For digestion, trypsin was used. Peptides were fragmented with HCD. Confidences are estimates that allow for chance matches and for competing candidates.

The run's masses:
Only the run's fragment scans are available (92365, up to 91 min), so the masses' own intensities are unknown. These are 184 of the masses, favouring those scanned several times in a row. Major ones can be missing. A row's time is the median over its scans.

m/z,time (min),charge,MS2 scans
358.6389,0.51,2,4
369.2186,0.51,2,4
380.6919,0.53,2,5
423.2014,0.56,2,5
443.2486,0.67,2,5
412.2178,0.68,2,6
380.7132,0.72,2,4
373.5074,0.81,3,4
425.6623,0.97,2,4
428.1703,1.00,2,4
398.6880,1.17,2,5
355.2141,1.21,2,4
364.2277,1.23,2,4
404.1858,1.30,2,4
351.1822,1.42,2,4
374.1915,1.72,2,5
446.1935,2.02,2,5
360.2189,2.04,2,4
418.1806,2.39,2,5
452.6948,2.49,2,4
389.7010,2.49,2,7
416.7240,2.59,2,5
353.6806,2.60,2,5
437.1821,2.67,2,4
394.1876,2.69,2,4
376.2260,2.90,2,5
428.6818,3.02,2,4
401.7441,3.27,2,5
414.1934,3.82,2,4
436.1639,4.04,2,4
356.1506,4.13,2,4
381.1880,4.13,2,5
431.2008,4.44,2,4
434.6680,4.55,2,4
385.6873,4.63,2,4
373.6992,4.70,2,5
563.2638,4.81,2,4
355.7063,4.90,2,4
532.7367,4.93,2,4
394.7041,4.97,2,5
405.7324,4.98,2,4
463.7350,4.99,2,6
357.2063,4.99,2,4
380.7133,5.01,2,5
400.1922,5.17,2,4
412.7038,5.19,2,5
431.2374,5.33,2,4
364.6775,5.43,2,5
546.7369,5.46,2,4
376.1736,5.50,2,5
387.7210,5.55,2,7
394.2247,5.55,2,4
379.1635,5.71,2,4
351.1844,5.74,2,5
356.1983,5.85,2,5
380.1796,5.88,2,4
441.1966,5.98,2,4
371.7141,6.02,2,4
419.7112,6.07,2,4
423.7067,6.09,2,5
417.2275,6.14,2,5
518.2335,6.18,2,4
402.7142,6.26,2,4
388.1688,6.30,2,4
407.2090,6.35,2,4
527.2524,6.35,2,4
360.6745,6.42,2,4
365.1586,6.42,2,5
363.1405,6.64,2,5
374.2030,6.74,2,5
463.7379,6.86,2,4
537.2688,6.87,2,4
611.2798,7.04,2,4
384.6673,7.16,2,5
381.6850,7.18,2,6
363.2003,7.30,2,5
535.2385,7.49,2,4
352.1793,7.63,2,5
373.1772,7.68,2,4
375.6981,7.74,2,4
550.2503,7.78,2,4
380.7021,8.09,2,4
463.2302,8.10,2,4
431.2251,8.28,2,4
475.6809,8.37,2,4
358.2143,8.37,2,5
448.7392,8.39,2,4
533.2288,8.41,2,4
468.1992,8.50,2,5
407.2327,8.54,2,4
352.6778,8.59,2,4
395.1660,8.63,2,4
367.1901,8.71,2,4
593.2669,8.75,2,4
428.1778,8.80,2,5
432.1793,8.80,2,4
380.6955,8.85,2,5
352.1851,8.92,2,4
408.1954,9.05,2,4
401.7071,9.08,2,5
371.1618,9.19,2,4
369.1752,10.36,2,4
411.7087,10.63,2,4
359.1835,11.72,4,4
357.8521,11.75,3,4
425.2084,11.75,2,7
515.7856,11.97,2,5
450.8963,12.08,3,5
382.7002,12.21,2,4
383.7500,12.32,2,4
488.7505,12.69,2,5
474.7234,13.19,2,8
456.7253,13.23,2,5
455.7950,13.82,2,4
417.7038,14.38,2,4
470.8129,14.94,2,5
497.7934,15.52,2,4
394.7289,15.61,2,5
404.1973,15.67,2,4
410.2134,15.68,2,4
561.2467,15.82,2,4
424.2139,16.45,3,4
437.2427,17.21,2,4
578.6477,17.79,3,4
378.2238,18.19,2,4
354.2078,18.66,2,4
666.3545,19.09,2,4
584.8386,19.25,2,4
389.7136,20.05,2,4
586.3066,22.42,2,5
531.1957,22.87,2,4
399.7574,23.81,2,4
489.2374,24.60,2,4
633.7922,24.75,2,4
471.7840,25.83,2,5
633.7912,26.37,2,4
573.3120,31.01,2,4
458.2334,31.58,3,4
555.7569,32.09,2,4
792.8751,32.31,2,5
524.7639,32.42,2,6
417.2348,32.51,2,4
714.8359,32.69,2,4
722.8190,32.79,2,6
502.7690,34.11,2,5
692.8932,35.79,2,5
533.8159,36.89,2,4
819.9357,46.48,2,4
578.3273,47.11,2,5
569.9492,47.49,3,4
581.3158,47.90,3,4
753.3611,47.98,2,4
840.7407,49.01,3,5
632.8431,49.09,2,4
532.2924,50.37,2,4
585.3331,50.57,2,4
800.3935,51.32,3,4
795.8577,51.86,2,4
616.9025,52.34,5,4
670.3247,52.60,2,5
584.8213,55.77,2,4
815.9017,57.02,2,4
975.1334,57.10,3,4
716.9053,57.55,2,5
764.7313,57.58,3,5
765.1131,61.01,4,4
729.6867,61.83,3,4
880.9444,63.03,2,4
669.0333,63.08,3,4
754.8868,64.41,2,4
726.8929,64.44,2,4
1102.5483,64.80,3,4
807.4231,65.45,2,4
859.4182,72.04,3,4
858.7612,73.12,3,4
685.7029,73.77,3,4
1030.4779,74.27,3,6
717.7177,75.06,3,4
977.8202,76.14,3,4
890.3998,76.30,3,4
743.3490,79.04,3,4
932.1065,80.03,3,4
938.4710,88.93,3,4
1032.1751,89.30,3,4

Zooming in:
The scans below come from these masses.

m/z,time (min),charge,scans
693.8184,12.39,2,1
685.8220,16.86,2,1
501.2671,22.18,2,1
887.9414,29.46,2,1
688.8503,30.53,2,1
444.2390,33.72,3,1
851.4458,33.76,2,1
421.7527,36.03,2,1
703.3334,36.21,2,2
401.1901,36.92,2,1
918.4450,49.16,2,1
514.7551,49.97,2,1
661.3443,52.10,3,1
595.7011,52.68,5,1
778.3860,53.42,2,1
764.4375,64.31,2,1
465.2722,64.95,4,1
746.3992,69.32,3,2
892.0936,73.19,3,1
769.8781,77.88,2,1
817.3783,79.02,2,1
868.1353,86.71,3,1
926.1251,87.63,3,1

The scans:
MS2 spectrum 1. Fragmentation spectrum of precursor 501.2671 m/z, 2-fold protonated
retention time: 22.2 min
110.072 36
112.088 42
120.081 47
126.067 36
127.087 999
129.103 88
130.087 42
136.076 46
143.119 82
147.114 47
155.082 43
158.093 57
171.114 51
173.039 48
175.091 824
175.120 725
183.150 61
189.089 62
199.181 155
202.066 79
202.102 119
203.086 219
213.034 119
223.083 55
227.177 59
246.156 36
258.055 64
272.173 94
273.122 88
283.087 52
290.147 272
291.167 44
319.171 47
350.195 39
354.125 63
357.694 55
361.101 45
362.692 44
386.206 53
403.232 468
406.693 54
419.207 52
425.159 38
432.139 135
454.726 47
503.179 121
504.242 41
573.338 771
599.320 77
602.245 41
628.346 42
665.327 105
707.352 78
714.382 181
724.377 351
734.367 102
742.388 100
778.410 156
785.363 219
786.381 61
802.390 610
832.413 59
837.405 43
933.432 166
Suggested sequence: TSVPLEEAR (90%)
Peak identities:
m/z 112.09: imm R-NH3
m/z 158.09: y1-NH3
m/z 175.12: y1
m/z 189.09: b2
m/z 246.16: y2
m/z 357.69: y6++
m/z 504.24: y4
m/z 599.32: y5-H2O
m/z 714.38: y6

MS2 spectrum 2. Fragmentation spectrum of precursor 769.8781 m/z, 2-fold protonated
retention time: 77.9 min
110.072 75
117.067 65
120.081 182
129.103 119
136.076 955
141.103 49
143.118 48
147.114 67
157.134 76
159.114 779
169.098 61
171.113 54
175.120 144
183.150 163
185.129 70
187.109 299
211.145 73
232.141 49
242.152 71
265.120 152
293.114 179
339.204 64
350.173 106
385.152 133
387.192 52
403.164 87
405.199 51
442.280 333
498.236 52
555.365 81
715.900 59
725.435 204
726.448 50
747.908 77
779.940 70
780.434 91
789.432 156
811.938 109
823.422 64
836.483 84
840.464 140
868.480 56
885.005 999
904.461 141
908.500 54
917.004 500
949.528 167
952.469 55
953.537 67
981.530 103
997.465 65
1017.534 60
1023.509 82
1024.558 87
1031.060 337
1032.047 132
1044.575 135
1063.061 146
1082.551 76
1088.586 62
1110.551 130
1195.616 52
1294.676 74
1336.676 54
Suggested sequence: (-17.03)-QFGSLAEFTAVEEK (90%)
Peak identities:
m/z 120.08: imm F
m/z 129.10: y1-H2O
m/z 147.11: y1
m/z 385.15: b4-H2O
m/z 387.19: y3-H2O
m/z 403.16: b4
m/z 405.20: y3
m/z 498.24: b5-H2O
m/z 823.42: y7
m/z 952.47: y8
m/z 1023.51: y9

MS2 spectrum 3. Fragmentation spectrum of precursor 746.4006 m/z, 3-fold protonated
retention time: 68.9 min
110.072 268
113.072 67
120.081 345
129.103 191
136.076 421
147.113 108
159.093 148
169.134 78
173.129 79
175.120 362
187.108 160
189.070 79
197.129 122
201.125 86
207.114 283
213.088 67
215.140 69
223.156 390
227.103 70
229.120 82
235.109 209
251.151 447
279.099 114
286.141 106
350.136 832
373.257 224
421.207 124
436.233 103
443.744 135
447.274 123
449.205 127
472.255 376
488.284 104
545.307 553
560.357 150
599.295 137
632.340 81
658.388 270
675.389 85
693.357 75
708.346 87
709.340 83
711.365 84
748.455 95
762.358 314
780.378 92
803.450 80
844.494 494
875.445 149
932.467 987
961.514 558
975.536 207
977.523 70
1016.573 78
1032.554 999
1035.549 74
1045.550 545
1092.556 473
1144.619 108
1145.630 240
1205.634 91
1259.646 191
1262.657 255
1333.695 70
Suggested sequence: HIPVIDQTGMIGMVSIGDVVR (99%)
Peak identities:
m/z 110.07: imm H
m/z 169.13: internal PV-CO
m/z 173.13: internal SI-CO
m/z 175.12: y1
m/z 187.11: internal VS
m/z 189.07: internal GM
m/z 197.13: internal PV
m/z 201.13: internal SI
m/z 223.16: a2
m/z 229.12: internal ID
m/z 251.15: b2
m/z 286.14: internal IGD
m/z 373.26: y3
m/z 443.74: b8-H2O++
m/z 447.27: b4
m/z 472.26: b9-H2O++
m/z 488.28: y4
m/z 545.31: y5
m/z 560.36: b5
m/z 658.39: y6
m/z 675.39: b6
m/z 803.45: b7
m/z 844.49: y8
m/z 875.45: b17++
m/z 961.51: b9
m/z 975.54: y9
m/z 1032.55: y10
m/z 1092.56: b10
m/z 1145.63: y11
m/z 1205.63: b11
m/z 1259.65: y12-NH3
m/z 1262.66: b12
m/z 1333.70: y13

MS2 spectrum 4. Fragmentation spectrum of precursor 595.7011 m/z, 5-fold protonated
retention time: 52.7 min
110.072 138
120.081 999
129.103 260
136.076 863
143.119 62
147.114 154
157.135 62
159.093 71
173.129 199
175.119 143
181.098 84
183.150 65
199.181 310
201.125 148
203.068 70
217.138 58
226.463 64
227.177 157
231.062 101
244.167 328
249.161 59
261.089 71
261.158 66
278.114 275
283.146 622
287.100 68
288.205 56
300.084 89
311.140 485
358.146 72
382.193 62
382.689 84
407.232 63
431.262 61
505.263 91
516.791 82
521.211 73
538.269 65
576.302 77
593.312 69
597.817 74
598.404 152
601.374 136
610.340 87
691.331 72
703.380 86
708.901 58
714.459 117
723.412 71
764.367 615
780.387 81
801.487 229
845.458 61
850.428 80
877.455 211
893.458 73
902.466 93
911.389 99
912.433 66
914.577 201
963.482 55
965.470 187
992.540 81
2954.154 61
Suggested sequence: MIHAEKPHLIVFTGDNIFGYDATDAAK (90%)
Peak identities:
m/z 110.07: imm H
m/z 120.08: imm F
m/z 129.10: y1-H2O
m/z 136.08: imm Y
m/z 147.11: y1
m/z 201.13: y2-NH3
m/z 217.14: a2
m/z 287.10: internal GDN
m/z 382.19: b3
m/z 505.26: y5
m/z 576.30: y6
m/z 691.33: y7
m/z 708.90: b12++
m/z 845.46: b15++
m/z 893.46: b16-H2O++
m/z 902.47: b16++

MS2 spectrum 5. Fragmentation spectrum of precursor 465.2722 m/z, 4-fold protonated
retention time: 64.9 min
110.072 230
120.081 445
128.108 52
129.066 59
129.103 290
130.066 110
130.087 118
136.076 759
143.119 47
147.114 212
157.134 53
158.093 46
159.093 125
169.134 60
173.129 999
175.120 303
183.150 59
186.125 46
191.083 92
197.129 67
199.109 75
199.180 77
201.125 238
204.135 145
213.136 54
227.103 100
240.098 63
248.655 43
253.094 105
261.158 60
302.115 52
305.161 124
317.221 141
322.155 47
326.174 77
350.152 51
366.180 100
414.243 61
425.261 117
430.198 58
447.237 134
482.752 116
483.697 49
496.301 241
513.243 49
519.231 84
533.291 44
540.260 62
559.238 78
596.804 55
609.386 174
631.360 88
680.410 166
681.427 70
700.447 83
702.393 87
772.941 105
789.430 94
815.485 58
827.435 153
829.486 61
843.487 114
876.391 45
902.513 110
Suggested sequence: LSLLDRGFIYAIAHIR (99%)
Peak identities:
m/z 110.07: imm H
m/z 120.08: imm F
m/z 136.08: imm Y
m/z 158.09: y1-NH3
m/z 173.13: a2
m/z 175.12: y1
m/z 201.13: b2
m/z 213.14: y3++
m/z 248.66: y4++
m/z 425.26: y3
m/z 496.30: y4
m/z 609.39: y5
m/z 772.94: y13++
m/z 829.49: y14++
m/z 843.49: y7
m/z 902.51: b8

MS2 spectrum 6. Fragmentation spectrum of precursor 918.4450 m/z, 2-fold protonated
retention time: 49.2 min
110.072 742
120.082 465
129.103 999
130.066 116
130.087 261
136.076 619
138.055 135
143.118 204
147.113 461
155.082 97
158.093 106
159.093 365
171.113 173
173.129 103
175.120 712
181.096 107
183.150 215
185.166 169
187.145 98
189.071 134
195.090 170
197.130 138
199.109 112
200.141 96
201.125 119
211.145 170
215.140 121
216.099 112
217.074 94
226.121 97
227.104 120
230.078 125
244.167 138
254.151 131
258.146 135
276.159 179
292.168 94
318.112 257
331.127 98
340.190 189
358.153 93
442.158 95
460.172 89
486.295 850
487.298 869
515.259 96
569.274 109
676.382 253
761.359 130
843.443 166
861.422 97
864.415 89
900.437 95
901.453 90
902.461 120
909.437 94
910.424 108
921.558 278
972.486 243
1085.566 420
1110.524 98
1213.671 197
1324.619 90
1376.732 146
Suggested sequence: NN(+0.98)TEYKLETFSAVYR (85%); or N(+0.98)NTEYKLETFSAVYR (15%)
The site of the modification is ambiguous.
Peak identities under the best match:
m/z 120.08: imm F
m/z 136.08: imm Y
m/z 158.09: y1-NH3
m/z 175.12: y1
m/z 230.08: b2
m/z 258.15: internal SAV
m/z 331.13: b3
m/z 442.16: b4-H2O
m/z 460.17: b4
m/z 843.44: y7
m/z 861.42: y14++
m/z 864.42: b7
m/z 909.44: precursor-H2O++
m/z 972.49: y8
m/z 1085.57: y9
m/z 1213.67: y10
m/z 1376.73: y11

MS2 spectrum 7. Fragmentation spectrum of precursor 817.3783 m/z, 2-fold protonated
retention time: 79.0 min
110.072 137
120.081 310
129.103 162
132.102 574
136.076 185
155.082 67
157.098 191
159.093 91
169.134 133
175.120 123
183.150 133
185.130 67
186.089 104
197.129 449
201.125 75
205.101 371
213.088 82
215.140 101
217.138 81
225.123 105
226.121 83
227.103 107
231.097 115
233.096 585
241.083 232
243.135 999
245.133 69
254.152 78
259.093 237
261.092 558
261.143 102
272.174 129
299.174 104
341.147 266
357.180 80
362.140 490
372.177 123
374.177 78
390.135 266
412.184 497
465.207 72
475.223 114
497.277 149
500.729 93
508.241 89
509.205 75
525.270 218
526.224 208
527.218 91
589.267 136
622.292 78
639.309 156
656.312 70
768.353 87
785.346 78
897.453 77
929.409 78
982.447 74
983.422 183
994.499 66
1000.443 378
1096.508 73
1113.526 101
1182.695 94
Suggested sequence: TMEINPENAIMEEL (99%)
Peak identities:
m/z 132.10: y1
m/z 205.10: a2
m/z 233.10: b2
m/z 243.14: y2-H2O
m/z 261.14: y2
m/z 299.17: internal NAI
m/z 341.15: internal NPE
m/z 357.18: internal EIN
m/z 362.14: b3
m/z 372.18: y3-H2O
m/z 374.18: internal MEI
m/z 390.14: internal MEE
m/z 412.18: internal PENA
m/z 475.22: b4
m/z 525.27: internal PENAI
m/z 589.27: b5
m/z 656.31: internal PENAIM
m/z 929.41: b8
m/z 983.42: b9-NH3
m/z 1000.44: b9
m/z 1096.51: b10-NH3
m/z 1113.53: b10

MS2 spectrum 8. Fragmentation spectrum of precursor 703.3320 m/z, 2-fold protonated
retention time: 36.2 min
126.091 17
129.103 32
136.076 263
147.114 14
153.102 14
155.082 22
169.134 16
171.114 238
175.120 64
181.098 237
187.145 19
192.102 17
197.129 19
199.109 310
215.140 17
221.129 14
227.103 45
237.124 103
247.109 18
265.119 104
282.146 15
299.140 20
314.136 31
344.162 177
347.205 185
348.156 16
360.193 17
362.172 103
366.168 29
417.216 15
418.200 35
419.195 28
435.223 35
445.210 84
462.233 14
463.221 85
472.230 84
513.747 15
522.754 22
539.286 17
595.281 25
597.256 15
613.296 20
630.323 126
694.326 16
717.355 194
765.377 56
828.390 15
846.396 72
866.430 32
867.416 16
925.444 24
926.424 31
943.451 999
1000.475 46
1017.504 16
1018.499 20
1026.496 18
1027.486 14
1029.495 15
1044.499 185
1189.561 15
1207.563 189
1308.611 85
Suggested sequence: PTYTPESPADATR (99%)
Peak identities:
m/z 136.08: imm Y
m/z 171.11: a2
m/z 175.12: y1
m/z 181.10: b2-H2O
m/z 199.11: b2
m/z 227.10: internal PE
m/z 237.12: internal TY-CO
m/z 247.11: internal TY-H2O
m/z 265.12: internal TY
m/z 314.14: internal PES
m/z 344.16: b3-H2O
m/z 347.21: y3
m/z 348.16: internal TYT-H2O
m/z 362.17: b3
m/z 366.17: internal TYT
m/z 435.22: a4
m/z 445.21: b4-H2O
m/z 462.23: y4
m/z 463.22: b4
m/z 472.23: y9++
m/z 513.75: y10-H2O++
m/z 522.75: y10++
m/z 595.28: y11-H2O++
m/z 597.26: internal PESPAD
m/z 613.30: y6-NH3
m/z 630.32: y6
m/z 694.33: precursor-H2O++
m/z 717.36: y7
m/z 828.39: y8-H2O
m/z 846.40: y8
m/z 925.44: y9-H2O
m/z 926.42: b9-H2O
m/z 943.45: y9
m/z 1026.50: y10-H2O
m/z 1044.50: y10
m/z 1189.56: y11-H2O
m/z 1207.56: y11
m/z 1308.61: y12

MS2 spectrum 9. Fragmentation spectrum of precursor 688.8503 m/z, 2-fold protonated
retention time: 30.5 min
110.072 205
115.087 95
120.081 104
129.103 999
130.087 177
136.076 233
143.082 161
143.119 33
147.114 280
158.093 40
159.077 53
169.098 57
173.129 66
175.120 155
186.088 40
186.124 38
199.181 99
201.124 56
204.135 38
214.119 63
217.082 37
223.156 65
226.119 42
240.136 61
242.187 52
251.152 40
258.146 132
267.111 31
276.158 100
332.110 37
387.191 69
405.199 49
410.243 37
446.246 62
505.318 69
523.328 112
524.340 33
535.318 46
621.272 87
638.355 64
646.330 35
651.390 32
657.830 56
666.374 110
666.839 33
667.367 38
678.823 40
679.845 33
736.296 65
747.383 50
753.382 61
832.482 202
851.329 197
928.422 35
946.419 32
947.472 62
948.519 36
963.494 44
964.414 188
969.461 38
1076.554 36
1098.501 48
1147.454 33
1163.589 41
Suggested sequence: AAASEDPSISSLTK (90%)
Peak identities:
m/z 115.09: a2
m/z 129.10: y1-H2O
m/z 130.09: y1-NH3
m/z 143.08: b2
m/z 147.11: y1
m/z 186.12: a3
m/z 214.12: b3
m/z 332.11: internal SED
m/z 679.85: precursor-H2O++
m/z 832.48: y8
m/z 1076.55: y10
m/z 1163.59: y11

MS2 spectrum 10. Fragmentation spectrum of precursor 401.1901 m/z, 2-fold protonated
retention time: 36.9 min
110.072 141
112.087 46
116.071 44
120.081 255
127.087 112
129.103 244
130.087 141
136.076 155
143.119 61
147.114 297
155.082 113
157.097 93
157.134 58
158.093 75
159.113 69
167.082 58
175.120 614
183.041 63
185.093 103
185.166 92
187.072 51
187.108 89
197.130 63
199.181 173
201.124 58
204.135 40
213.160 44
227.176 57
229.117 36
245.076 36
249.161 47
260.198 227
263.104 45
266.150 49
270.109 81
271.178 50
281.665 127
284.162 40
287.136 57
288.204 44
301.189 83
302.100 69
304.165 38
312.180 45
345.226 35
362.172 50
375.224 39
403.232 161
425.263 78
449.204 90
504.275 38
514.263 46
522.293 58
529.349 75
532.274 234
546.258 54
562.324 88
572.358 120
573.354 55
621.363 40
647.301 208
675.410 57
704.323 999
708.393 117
Suggested sequence: PGDEVER (99%)
Peak identities:
m/z 112.09: imm R-NH3
m/z 127.09: a2
m/z 155.08: b2
m/z 158.09: y1-NH3
m/z 175.12: y1
m/z 270.11: b3
m/z 287.14: y2-NH3
m/z 302.10: internal GDE
m/z 304.17: y2
m/z 403.23: y3
m/z 514.26: y4-H2O
m/z 532.27: y4
m/z 647.30: y5
m/z 704.32: y6

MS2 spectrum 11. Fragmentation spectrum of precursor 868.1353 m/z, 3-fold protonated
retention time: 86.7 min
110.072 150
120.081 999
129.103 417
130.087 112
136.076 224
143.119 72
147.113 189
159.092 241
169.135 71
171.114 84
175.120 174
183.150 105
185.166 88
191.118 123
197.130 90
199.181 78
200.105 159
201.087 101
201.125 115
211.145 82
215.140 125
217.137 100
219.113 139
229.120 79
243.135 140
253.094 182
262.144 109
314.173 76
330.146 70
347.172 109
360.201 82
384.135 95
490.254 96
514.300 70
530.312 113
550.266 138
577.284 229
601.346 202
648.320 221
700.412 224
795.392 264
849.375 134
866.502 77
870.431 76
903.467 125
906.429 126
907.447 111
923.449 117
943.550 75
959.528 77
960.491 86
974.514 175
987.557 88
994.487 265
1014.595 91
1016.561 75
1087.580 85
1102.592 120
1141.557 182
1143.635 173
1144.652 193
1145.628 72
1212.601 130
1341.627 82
Suggested sequence: LMTDVPFGVLLSGGLDSSLVAAVANR (90%)
Peak identities:
m/z 120.08: imm F
m/z 175.12: y1
m/z 217.14: a2
m/z 360.20: y3
m/z 530.31: y5
m/z 601.35: y6
m/z 700.41: y7
m/z 960.49: b9
m/z 987.56: y10
m/z 1102.59: y11

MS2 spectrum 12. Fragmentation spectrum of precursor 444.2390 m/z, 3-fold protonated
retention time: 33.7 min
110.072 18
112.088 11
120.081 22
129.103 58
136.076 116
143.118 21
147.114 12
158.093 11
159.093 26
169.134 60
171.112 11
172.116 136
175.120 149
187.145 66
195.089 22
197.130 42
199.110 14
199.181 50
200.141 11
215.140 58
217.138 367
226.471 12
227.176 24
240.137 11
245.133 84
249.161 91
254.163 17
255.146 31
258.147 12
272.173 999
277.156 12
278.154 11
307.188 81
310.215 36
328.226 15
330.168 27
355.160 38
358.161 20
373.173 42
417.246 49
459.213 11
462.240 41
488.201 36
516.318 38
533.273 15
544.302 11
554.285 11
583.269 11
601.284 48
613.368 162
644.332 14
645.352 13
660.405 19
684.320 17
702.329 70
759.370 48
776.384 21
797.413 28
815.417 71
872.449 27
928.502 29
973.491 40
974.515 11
Suggested sequence: MLLTLDEKDPR (99%)
Peak identities:
m/z 112.09: imm R-NH3
m/z 158.09: y1-NH3
m/z 175.12: y1
m/z 187.15: internal LT-CO
m/z 197.13: internal LT-H2O
m/z 199.18: internal LL-CO
m/z 215.14: internal LT
m/z 217.14: a2
m/z 227.18: internal LL
m/z 245.13: b2
m/z 254.16: y2-H2O
m/z 255.15: y2-NH3
m/z 258.15: y4++
m/z 272.17: y2
m/z 310.22: internal LLT-H2O
m/z 328.23: internal LLT
m/z 330.17: internal TLD
m/z 355.16: internal DEK-H2O
m/z 358.16: internal LDE
m/z 373.17: internal DEK
m/z 459.21: internal TLDE
m/z 488.20: internal DEKD
m/z 644.33: y5
m/z 759.37: y6
m/z 872.45: y7
m/z 973.49: y8

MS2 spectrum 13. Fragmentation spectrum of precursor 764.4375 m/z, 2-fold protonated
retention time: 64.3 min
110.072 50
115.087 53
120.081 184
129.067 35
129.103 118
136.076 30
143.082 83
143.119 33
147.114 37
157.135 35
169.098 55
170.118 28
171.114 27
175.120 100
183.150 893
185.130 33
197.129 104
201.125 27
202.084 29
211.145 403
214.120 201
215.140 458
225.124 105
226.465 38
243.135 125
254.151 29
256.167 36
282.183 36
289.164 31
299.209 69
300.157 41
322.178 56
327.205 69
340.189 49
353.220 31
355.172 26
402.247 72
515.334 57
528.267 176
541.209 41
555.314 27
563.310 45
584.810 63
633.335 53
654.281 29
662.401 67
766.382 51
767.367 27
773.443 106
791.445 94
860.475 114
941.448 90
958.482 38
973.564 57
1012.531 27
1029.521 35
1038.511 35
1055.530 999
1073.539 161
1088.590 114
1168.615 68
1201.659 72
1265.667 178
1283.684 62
Suggested sequence: AAALLDISPITDVTK (90%)
Peak identities:
m/z 115.09: a2
m/z 129.10: y1-H2O
m/z 143.08: b2
m/z 147.11: y1
m/z 214.12: b3
m/z 299.21: a4
m/z 327.21: b4
m/z 555.31: b6
m/z 563.31: y5
m/z 773.44: y7
m/z 860.48: y8
m/z 973.56: y9
m/z 1088.59: y10
m/z 1201.66: y11

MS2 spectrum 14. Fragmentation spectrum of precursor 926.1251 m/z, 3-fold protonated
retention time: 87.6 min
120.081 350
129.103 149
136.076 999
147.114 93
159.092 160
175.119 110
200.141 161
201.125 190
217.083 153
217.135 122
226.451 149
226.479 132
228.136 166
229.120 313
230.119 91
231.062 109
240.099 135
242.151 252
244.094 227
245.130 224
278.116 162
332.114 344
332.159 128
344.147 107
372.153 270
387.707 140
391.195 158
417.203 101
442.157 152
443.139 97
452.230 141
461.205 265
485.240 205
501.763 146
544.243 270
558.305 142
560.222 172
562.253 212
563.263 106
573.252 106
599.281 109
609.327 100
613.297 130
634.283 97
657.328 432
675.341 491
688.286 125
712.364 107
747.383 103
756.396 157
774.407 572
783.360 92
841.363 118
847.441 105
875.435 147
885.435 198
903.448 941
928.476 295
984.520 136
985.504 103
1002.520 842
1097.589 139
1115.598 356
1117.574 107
Suggested sequence: no confident match

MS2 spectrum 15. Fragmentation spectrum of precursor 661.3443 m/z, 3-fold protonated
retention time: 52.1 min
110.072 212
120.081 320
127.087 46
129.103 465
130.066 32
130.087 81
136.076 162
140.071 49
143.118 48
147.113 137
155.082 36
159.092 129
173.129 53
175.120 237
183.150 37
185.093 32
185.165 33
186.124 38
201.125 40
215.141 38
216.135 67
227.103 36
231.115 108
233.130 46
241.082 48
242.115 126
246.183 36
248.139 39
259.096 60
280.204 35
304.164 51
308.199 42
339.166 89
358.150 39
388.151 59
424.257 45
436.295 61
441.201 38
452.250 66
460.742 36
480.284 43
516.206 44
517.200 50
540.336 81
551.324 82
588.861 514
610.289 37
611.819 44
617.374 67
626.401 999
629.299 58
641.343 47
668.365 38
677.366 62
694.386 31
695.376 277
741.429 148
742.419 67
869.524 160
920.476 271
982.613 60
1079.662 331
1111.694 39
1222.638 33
Suggested sequence: QFEEILSSKPEVDSFVK (90%)
Peak identities:
m/z 120.08: imm F
m/z 129.10: y1-H2O
m/z 130.09: y1-NH3
m/z 147.11: y1
m/z 246.18: y2
m/z 248.14: a2
m/z 388.15: b3-NH3
m/z 460.74: y8++
m/z 480.28: y4
m/z 516.21: b4-H2O
m/z 517.20: b4-NH3
m/z 611.82: y11++
m/z 629.30: b5-H2O
m/z 668.37: y12++
m/z 694.39: y6
m/z 920.48: y8
m/z 1222.64: y11

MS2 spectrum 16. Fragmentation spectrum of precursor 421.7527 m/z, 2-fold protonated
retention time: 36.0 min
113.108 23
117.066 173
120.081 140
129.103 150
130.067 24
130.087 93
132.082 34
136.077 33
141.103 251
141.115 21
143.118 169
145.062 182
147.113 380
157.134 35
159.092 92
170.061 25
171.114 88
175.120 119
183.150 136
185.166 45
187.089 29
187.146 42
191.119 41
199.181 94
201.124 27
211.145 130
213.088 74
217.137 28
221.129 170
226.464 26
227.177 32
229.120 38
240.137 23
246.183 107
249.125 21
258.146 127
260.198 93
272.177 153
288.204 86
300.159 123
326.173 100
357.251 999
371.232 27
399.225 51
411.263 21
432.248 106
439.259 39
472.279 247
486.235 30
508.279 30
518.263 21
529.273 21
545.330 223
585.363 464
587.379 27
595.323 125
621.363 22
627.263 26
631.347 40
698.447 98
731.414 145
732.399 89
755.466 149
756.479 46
Suggested sequence: SGIIDPLK (99%)
Peak identities:
m/z 117.07: a2
m/z 129.10: y1-H2O
m/z 130.09: y1-NH3
m/z 143.12: internal GI-CO
m/z 145.06: b2
m/z 147.11: y1
m/z 171.11: internal GI
m/z 183.15: internal PL-CO
m/z 199.18: internal II-CO
m/z 201.12: internal ID-CO
m/z 211.15: internal PL
m/z 213.09: internal DP
m/z 227.18: internal II
m/z 229.12: internal ID
m/z 240.14: b3-H2O
m/z 258.15: b3
m/z 260.20: y2
m/z 326.17: internal IDP
m/z 357.25: y3
m/z 371.23: b4
m/z 399.23: internal GIID
m/z 439.26: internal IIDP
m/z 472.28: y4
m/z 585.36: y5
m/z 698.45: y6
m/z 755.47: y7

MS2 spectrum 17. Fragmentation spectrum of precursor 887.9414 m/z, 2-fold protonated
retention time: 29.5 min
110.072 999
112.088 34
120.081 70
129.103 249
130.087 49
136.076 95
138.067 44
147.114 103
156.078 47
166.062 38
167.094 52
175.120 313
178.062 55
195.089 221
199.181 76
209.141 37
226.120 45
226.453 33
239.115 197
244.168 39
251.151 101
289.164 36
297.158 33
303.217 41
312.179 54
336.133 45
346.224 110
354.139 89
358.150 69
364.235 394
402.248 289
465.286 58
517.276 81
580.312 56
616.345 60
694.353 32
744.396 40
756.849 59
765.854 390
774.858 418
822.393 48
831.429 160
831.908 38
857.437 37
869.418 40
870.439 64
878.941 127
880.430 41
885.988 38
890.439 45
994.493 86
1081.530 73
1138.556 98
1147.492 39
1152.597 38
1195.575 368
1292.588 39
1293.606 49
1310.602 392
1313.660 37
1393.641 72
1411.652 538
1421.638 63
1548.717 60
Suggested sequence: LLHTDGGSYSQVDLNR (99%)
Peak identities:
m/z 110.07: imm H
m/z 112.09: imm R-NH3
m/z 136.08: imm Y
m/z 175.12: y1
m/z 199.18: a2
m/z 239.12: internal HT
m/z 251.15: internal LH
m/z 289.16: y2
m/z 346.22: b3-H2O
m/z 364.24: b3
m/z 402.25: y3
m/z 465.29: b4
m/z 517.28: y4
m/z 580.31: b5
m/z 616.35: y5
m/z 694.35: b7
m/z 744.40: y6
m/z 765.85: y14-H2O++
m/z 774.86: y14++
m/z 822.39: y15-H2O++
m/z 831.43: y7
m/z 878.94: precursor-H2O++
m/z 994.49: y8
m/z 1081.53: y9
m/z 1138.56: y10
m/z 1195.58: y11
m/z 1292.59: y12-H2O
m/z 1310.60: y12
m/z 1393.64: y13-H2O
m/z 1411.65: y13
m/z 1548.72: y14

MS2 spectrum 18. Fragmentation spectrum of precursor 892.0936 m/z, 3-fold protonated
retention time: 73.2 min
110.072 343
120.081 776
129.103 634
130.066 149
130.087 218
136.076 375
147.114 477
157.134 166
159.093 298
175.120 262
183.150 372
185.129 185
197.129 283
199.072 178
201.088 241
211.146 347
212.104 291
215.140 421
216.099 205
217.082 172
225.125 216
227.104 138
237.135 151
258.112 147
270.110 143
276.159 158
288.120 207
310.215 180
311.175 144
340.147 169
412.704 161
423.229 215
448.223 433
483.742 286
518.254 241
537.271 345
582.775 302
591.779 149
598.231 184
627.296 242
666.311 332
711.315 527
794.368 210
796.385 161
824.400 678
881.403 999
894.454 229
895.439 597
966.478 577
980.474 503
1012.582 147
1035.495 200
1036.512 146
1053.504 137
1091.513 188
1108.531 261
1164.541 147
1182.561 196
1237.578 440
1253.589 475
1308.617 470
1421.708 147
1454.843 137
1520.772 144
Suggested sequence: VHDDMLLAASEALAEQVSQENFEK (99%)
Peak identities:
m/z 110.07: imm H
m/z 120.08: imm F
m/z 129.10: y1-H2O
m/z 130.07: y2-NH3++
m/z 130.09: y1-NH3
m/z 147.11: y1
m/z 157.13: internal LA-CO
m/z 185.13: internal LA
m/z 199.07: internal SE-H2O
m/z 201.09: internal EA
m/z 216.10: internal SQ
m/z 217.08: internal SE
m/z 237.14: b2
m/z 258.11: internal EQ
m/z 270.11: internal ASE-H2O
m/z 276.16: y2
m/z 288.12: internal ASE
m/z 412.70: b7++
m/z 423.23: y3
m/z 448.22: b8++
m/z 483.74: b9++
m/z 518.25: b10-H2O++
m/z 537.27: y4
m/z 582.78: b11-H2O++
m/z 591.78: b11++
m/z 598.23: b5
m/z 627.30: b12++
m/z 666.31: y5
m/z 711.32: b6
m/z 794.37: y6
m/z 824.40: b7
m/z 881.40: y7
m/z 895.44: b8
m/z 966.48: b9
m/z 980.47: y8
m/z 1035.50: b10-H2O
m/z 1053.50: b10
m/z 1091.51: y9-NH3
m/z 1108.53: y9
m/z 1164.54: b11-H2O
m/z 1182.56: b11
m/z 1237.58: y10
m/z 1253.59: b12
m/z 1308.62: y11
m/z 1421.71: y12

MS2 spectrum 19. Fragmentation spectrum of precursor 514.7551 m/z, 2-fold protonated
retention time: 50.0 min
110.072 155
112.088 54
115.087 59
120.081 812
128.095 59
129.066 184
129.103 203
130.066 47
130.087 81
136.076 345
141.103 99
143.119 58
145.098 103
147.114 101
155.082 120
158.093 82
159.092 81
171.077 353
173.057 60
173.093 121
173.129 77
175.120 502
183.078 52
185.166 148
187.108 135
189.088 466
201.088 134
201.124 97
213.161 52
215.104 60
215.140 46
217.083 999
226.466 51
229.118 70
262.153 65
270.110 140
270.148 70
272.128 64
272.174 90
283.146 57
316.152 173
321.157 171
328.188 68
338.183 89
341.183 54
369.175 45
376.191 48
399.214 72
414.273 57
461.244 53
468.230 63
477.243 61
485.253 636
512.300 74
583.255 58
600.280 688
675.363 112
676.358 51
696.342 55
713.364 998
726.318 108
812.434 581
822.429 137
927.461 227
Suggested sequence: TDVLDFYR (99%)
Peak identities:
m/z 112.09: imm R-NH3
m/z 120.08: imm F
m/z 136.08: imm Y
m/z 158.09: y1-NH3
m/z 175.12: y1
m/z 185.17: internal VL-CO
m/z 187.11: internal DV-CO
m/z 189.09: a2
m/z 201.12: internal LD-CO
m/z 213.16: internal VL
m/z 215.10: internal DV
m/z 217.08: b2
m/z 229.12: internal LD
m/z 316.15: b3
m/z 321.16: y2-NH3
m/z 328.19: internal DVL
m/z 338.18: y2
m/z 376.19: internal LDF
m/z 468.23: y3-NH3
m/z 485.25: y3
m/z 583.26: y4-NH3
m/z 600.28: y4
m/z 696.34: y5-NH3
m/z 713.36: y5
m/z 812.43: y6
m/z 927.46: y7

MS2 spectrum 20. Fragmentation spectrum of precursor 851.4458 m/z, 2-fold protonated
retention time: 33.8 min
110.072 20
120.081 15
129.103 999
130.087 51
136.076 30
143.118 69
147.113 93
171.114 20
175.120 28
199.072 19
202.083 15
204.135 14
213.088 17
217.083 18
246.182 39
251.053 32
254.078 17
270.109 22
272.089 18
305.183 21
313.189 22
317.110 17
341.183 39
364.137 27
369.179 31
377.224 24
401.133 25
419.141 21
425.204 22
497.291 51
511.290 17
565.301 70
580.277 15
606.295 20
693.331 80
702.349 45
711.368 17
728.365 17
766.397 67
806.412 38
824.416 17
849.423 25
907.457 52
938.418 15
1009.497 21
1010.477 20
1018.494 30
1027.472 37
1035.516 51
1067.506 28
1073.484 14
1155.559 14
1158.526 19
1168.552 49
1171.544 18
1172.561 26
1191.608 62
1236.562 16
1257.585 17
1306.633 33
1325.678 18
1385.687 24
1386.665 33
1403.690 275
Suggested sequence: GIKPDGVQTLSNDMVK (99%)
Peak identities:
m/z 129.10: y1-H2O
m/z 130.09: y1-NH3
m/z 143.12: a2
m/z 147.11: y1
m/z 171.11: b2
m/z 246.18: y2
m/z 270.11: internal PDG
m/z 317.11: internal SND
m/z 341.18: internal KPD
m/z 369.18: internal PDGV
m/z 377.22: y3
m/z 511.29: b5
m/z 606.30: y5
m/z 693.33: y6
m/z 702.35: y13++
m/z 766.40: y14++
m/z 806.41: y7
m/z 907.46: y8
m/z 1018.49: y9-NH3
m/z 1035.52: y9
m/z 1191.61: y11
m/z 1306.63: y12
m/z 1325.68: b13
m/z 1385.69: y13-H2O
m/z 1386.67: y13-NH3
m/z 1403.69: y13

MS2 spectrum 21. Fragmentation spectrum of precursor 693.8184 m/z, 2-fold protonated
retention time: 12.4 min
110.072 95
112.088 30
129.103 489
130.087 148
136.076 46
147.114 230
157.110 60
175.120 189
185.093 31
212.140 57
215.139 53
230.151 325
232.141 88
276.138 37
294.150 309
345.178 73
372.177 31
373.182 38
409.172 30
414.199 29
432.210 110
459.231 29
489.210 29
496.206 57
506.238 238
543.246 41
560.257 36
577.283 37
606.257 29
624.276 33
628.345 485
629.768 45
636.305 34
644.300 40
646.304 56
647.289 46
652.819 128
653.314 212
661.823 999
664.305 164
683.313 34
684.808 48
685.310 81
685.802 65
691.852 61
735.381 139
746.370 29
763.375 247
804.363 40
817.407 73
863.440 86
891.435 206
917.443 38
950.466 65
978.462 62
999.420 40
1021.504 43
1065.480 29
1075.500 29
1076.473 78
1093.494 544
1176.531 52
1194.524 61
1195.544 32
Suggested sequence: RFSDASVQSDM(+15.99)K (99%)
Peak identities:
m/z 112.09: imm R-NH3
m/z 129.10: y1-H2O
m/z 130.09: y1-NH3
m/z 147.11: y1
m/z 230.15: y2-CH4SO
m/z 276.14: y2-H2O
m/z 294.15: y2
m/z 345.18: y3-CH4SO
m/z 373.18: b7-H2O++
m/z 409.17: y3
m/z 432.21: y4-CH4SO
m/z 489.21: b4-NH3
m/z 496.21: y4
m/z 506.24: b4
m/z 560.26: b5-NH3
m/z 577.28: b5
m/z 606.26: y5-H2O
m/z 624.28: y5
m/z 646.30: b6-H2O
m/z 647.29: b6-NH3
m/z 661.82: precursor-CH4SO++
m/z 664.31: b6
m/z 684.81: precursor-H2O++
m/z 685.31: precursor-NH3++
m/z 735.38: a7
m/z 746.37: y7-CH4SO
m/z 763.38: b7
m/z 817.41: y8-CH4SO
m/z 863.44: a8
m/z 891.44: b8
m/z 950.47: a9
m/z 978.46: b9
m/z 1075.50: b10-H2O
m/z 1076.47: b10-NH3
m/z 1093.49: b10
m/z 1176.53: b11-CH4SO

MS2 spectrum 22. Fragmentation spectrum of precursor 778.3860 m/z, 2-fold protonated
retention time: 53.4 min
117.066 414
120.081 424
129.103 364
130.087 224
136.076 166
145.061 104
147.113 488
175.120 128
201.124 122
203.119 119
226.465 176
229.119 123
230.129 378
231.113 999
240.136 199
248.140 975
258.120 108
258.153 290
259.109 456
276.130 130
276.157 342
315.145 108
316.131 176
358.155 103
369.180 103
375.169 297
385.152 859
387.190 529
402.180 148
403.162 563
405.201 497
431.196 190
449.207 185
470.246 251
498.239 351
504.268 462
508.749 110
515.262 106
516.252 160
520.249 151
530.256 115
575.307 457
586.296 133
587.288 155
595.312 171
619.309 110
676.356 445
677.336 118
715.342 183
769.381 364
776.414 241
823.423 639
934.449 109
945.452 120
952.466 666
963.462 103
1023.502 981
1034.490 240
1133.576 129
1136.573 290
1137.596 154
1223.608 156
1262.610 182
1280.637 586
Relative to scan 2, the neutral mass is about 17.02 Da heavier. The peaks in common include that scan's y1, y3, y7, y8 and y9.
Suggested sequence: QFGSLAEFTAVEEK (99%)
Peak identities:
m/z 117.07: internal GS-CO
m/z 120.08: imm F
m/z 129.10: y1-H2O
m/z 130.09: y1-NH3
m/z 145.06: internal GS
m/z 147.11: y1
m/z 201.12: internal SL
m/z 229.12: internal VE
m/z 248.14: a2
m/z 258.12: b2-H2O
m/z 259.11: b2-NH3
m/z 276.13: b2
m/z 276.16: y2
m/z 315.15: b3-H2O
m/z 316.13: b3-NH3
m/z 387.19: y3-H2O
m/z 402.18: b4-H2O
m/z 403.16: b4-NH3
m/z 405.20: y3
m/z 449.21: internal AEFT
m/z 504.27: y4
m/z 515.26: b5-H2O
m/z 516.25: b5-NH3
m/z 575.31: y5
m/z 586.30: b6-H2O
m/z 587.29: b6-NH3
m/z 676.36: y6
m/z 715.34: b7-H2O
m/z 769.38: precursor-H2O++
m/z 823.42: y7
m/z 934.45: y8-H2O
m/z 952.47: y8
m/z 963.46: b9-H2O
m/z 1023.50: y9
m/z 1034.49: b10-H2O
m/z 1133.58: b11-H2O
m/z 1136.57: y10
m/z 1223.61: y11
m/z 1262.61: b12-H2O
m/z 1280.64: b12

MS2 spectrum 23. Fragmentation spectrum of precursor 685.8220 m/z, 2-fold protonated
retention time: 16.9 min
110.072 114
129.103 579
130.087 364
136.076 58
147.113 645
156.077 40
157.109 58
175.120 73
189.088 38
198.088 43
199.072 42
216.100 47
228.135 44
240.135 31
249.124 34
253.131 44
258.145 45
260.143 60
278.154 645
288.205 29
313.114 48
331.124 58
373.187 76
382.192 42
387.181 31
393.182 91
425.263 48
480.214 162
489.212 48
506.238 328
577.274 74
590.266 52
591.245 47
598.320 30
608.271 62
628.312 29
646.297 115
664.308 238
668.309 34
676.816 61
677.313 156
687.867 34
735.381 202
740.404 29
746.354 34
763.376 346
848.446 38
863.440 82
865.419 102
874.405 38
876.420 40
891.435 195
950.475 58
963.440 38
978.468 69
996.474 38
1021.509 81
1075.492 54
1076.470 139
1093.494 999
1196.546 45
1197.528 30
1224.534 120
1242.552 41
Against scan 21, this peptide measures about 15.99 Da lighter. Shared peaks include that scan's b4, b5, b6, b7, b8, b9, b10 and y1. Shifted by that mass: that scan's y2 to 278.15, y3 to 393.18, y4 to 480.21, y5 to 608.27.
Suggested sequence: RFSDASVQSDMK (99%)
Peak identities:
m/z 129.10: y1-H2O
m/z 130.09: y1-NH3
m/z 147.11: y1
m/z 198.09: internal QS-H2O
m/z 216.10: internal QS
m/z 228.14: internal VQ
m/z 240.14: internal ASV-H2O
m/z 258.15: internal ASV
m/z 260.14: y2-H2O
m/z 278.15: y2
m/z 313.11: internal QSD-H2O
m/z 331.12: internal QSD
m/z 373.19: b7-H2O++
m/z 382.19: b7++
m/z 393.18: y3
m/z 480.21: y4
m/z 489.21: b4-NH3
m/z 506.24: b4
m/z 577.27: b5
m/z 590.27: y5-H2O
m/z 591.25: y5-NH3
m/z 608.27: y5
m/z 646.30: b6-H2O
m/z 664.31: b6
m/z 676.82: precursor-H2O++
m/z 677.31: precursor-NH3++
m/z 735.38: a7
m/z 746.35: b7-NH3
m/z 763.38: b7
m/z 863.44: a8
m/z 865.42: y8
m/z 874.41: b8-NH3
m/z 891.44: b8
m/z 950.48: a9
m/z 978.47: b9
m/z 1075.49: b10-H2O
m/z 1076.47: b10-NH3
m/z 1093.49: b10
m/z 1196.55: a11
m/z 1224.53: b11

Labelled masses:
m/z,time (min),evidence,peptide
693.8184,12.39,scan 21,RFSDASVQSDM(+15.99)K
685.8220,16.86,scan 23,RFSDASVQSDMK
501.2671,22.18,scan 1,TSVPLEEAR
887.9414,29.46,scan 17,LLHTDGGSYSQVDLNR
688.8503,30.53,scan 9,AAASEDPSISSLTK
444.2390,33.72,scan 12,MLLTLDEKDPR
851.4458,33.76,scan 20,GIKPDGVQTLSNDMVK
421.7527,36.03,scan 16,SGIIDPLK
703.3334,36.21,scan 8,PTYTPESPADATR
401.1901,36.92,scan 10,PGDEVER
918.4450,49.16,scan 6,NN(+0.98)TEYKLETFSAVYR (site uncertain)
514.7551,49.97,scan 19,TDVLDFYR
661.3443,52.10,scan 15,QFEEILSSKPEVDSFVK
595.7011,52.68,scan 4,MIHAEKPHLIVFTGDNIFGYDATDAAK
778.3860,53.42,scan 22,QFGSLAEFTAVEEK
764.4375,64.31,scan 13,AAALLDISPITDVTK
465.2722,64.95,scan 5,LSLLDRGFIYAIAHIR
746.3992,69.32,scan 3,HIPVIDQTGMIGMVSIGDVVR
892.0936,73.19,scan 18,VHDDMLLAASEALAEQVSQENFEK
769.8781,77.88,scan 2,(-17.03)-QFGSLAEFTAVEEK
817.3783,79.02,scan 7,TMEINPENAIMEEL
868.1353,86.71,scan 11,LMTDVPFGVLLSGGLDSSLVAAVANR
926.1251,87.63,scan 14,unknown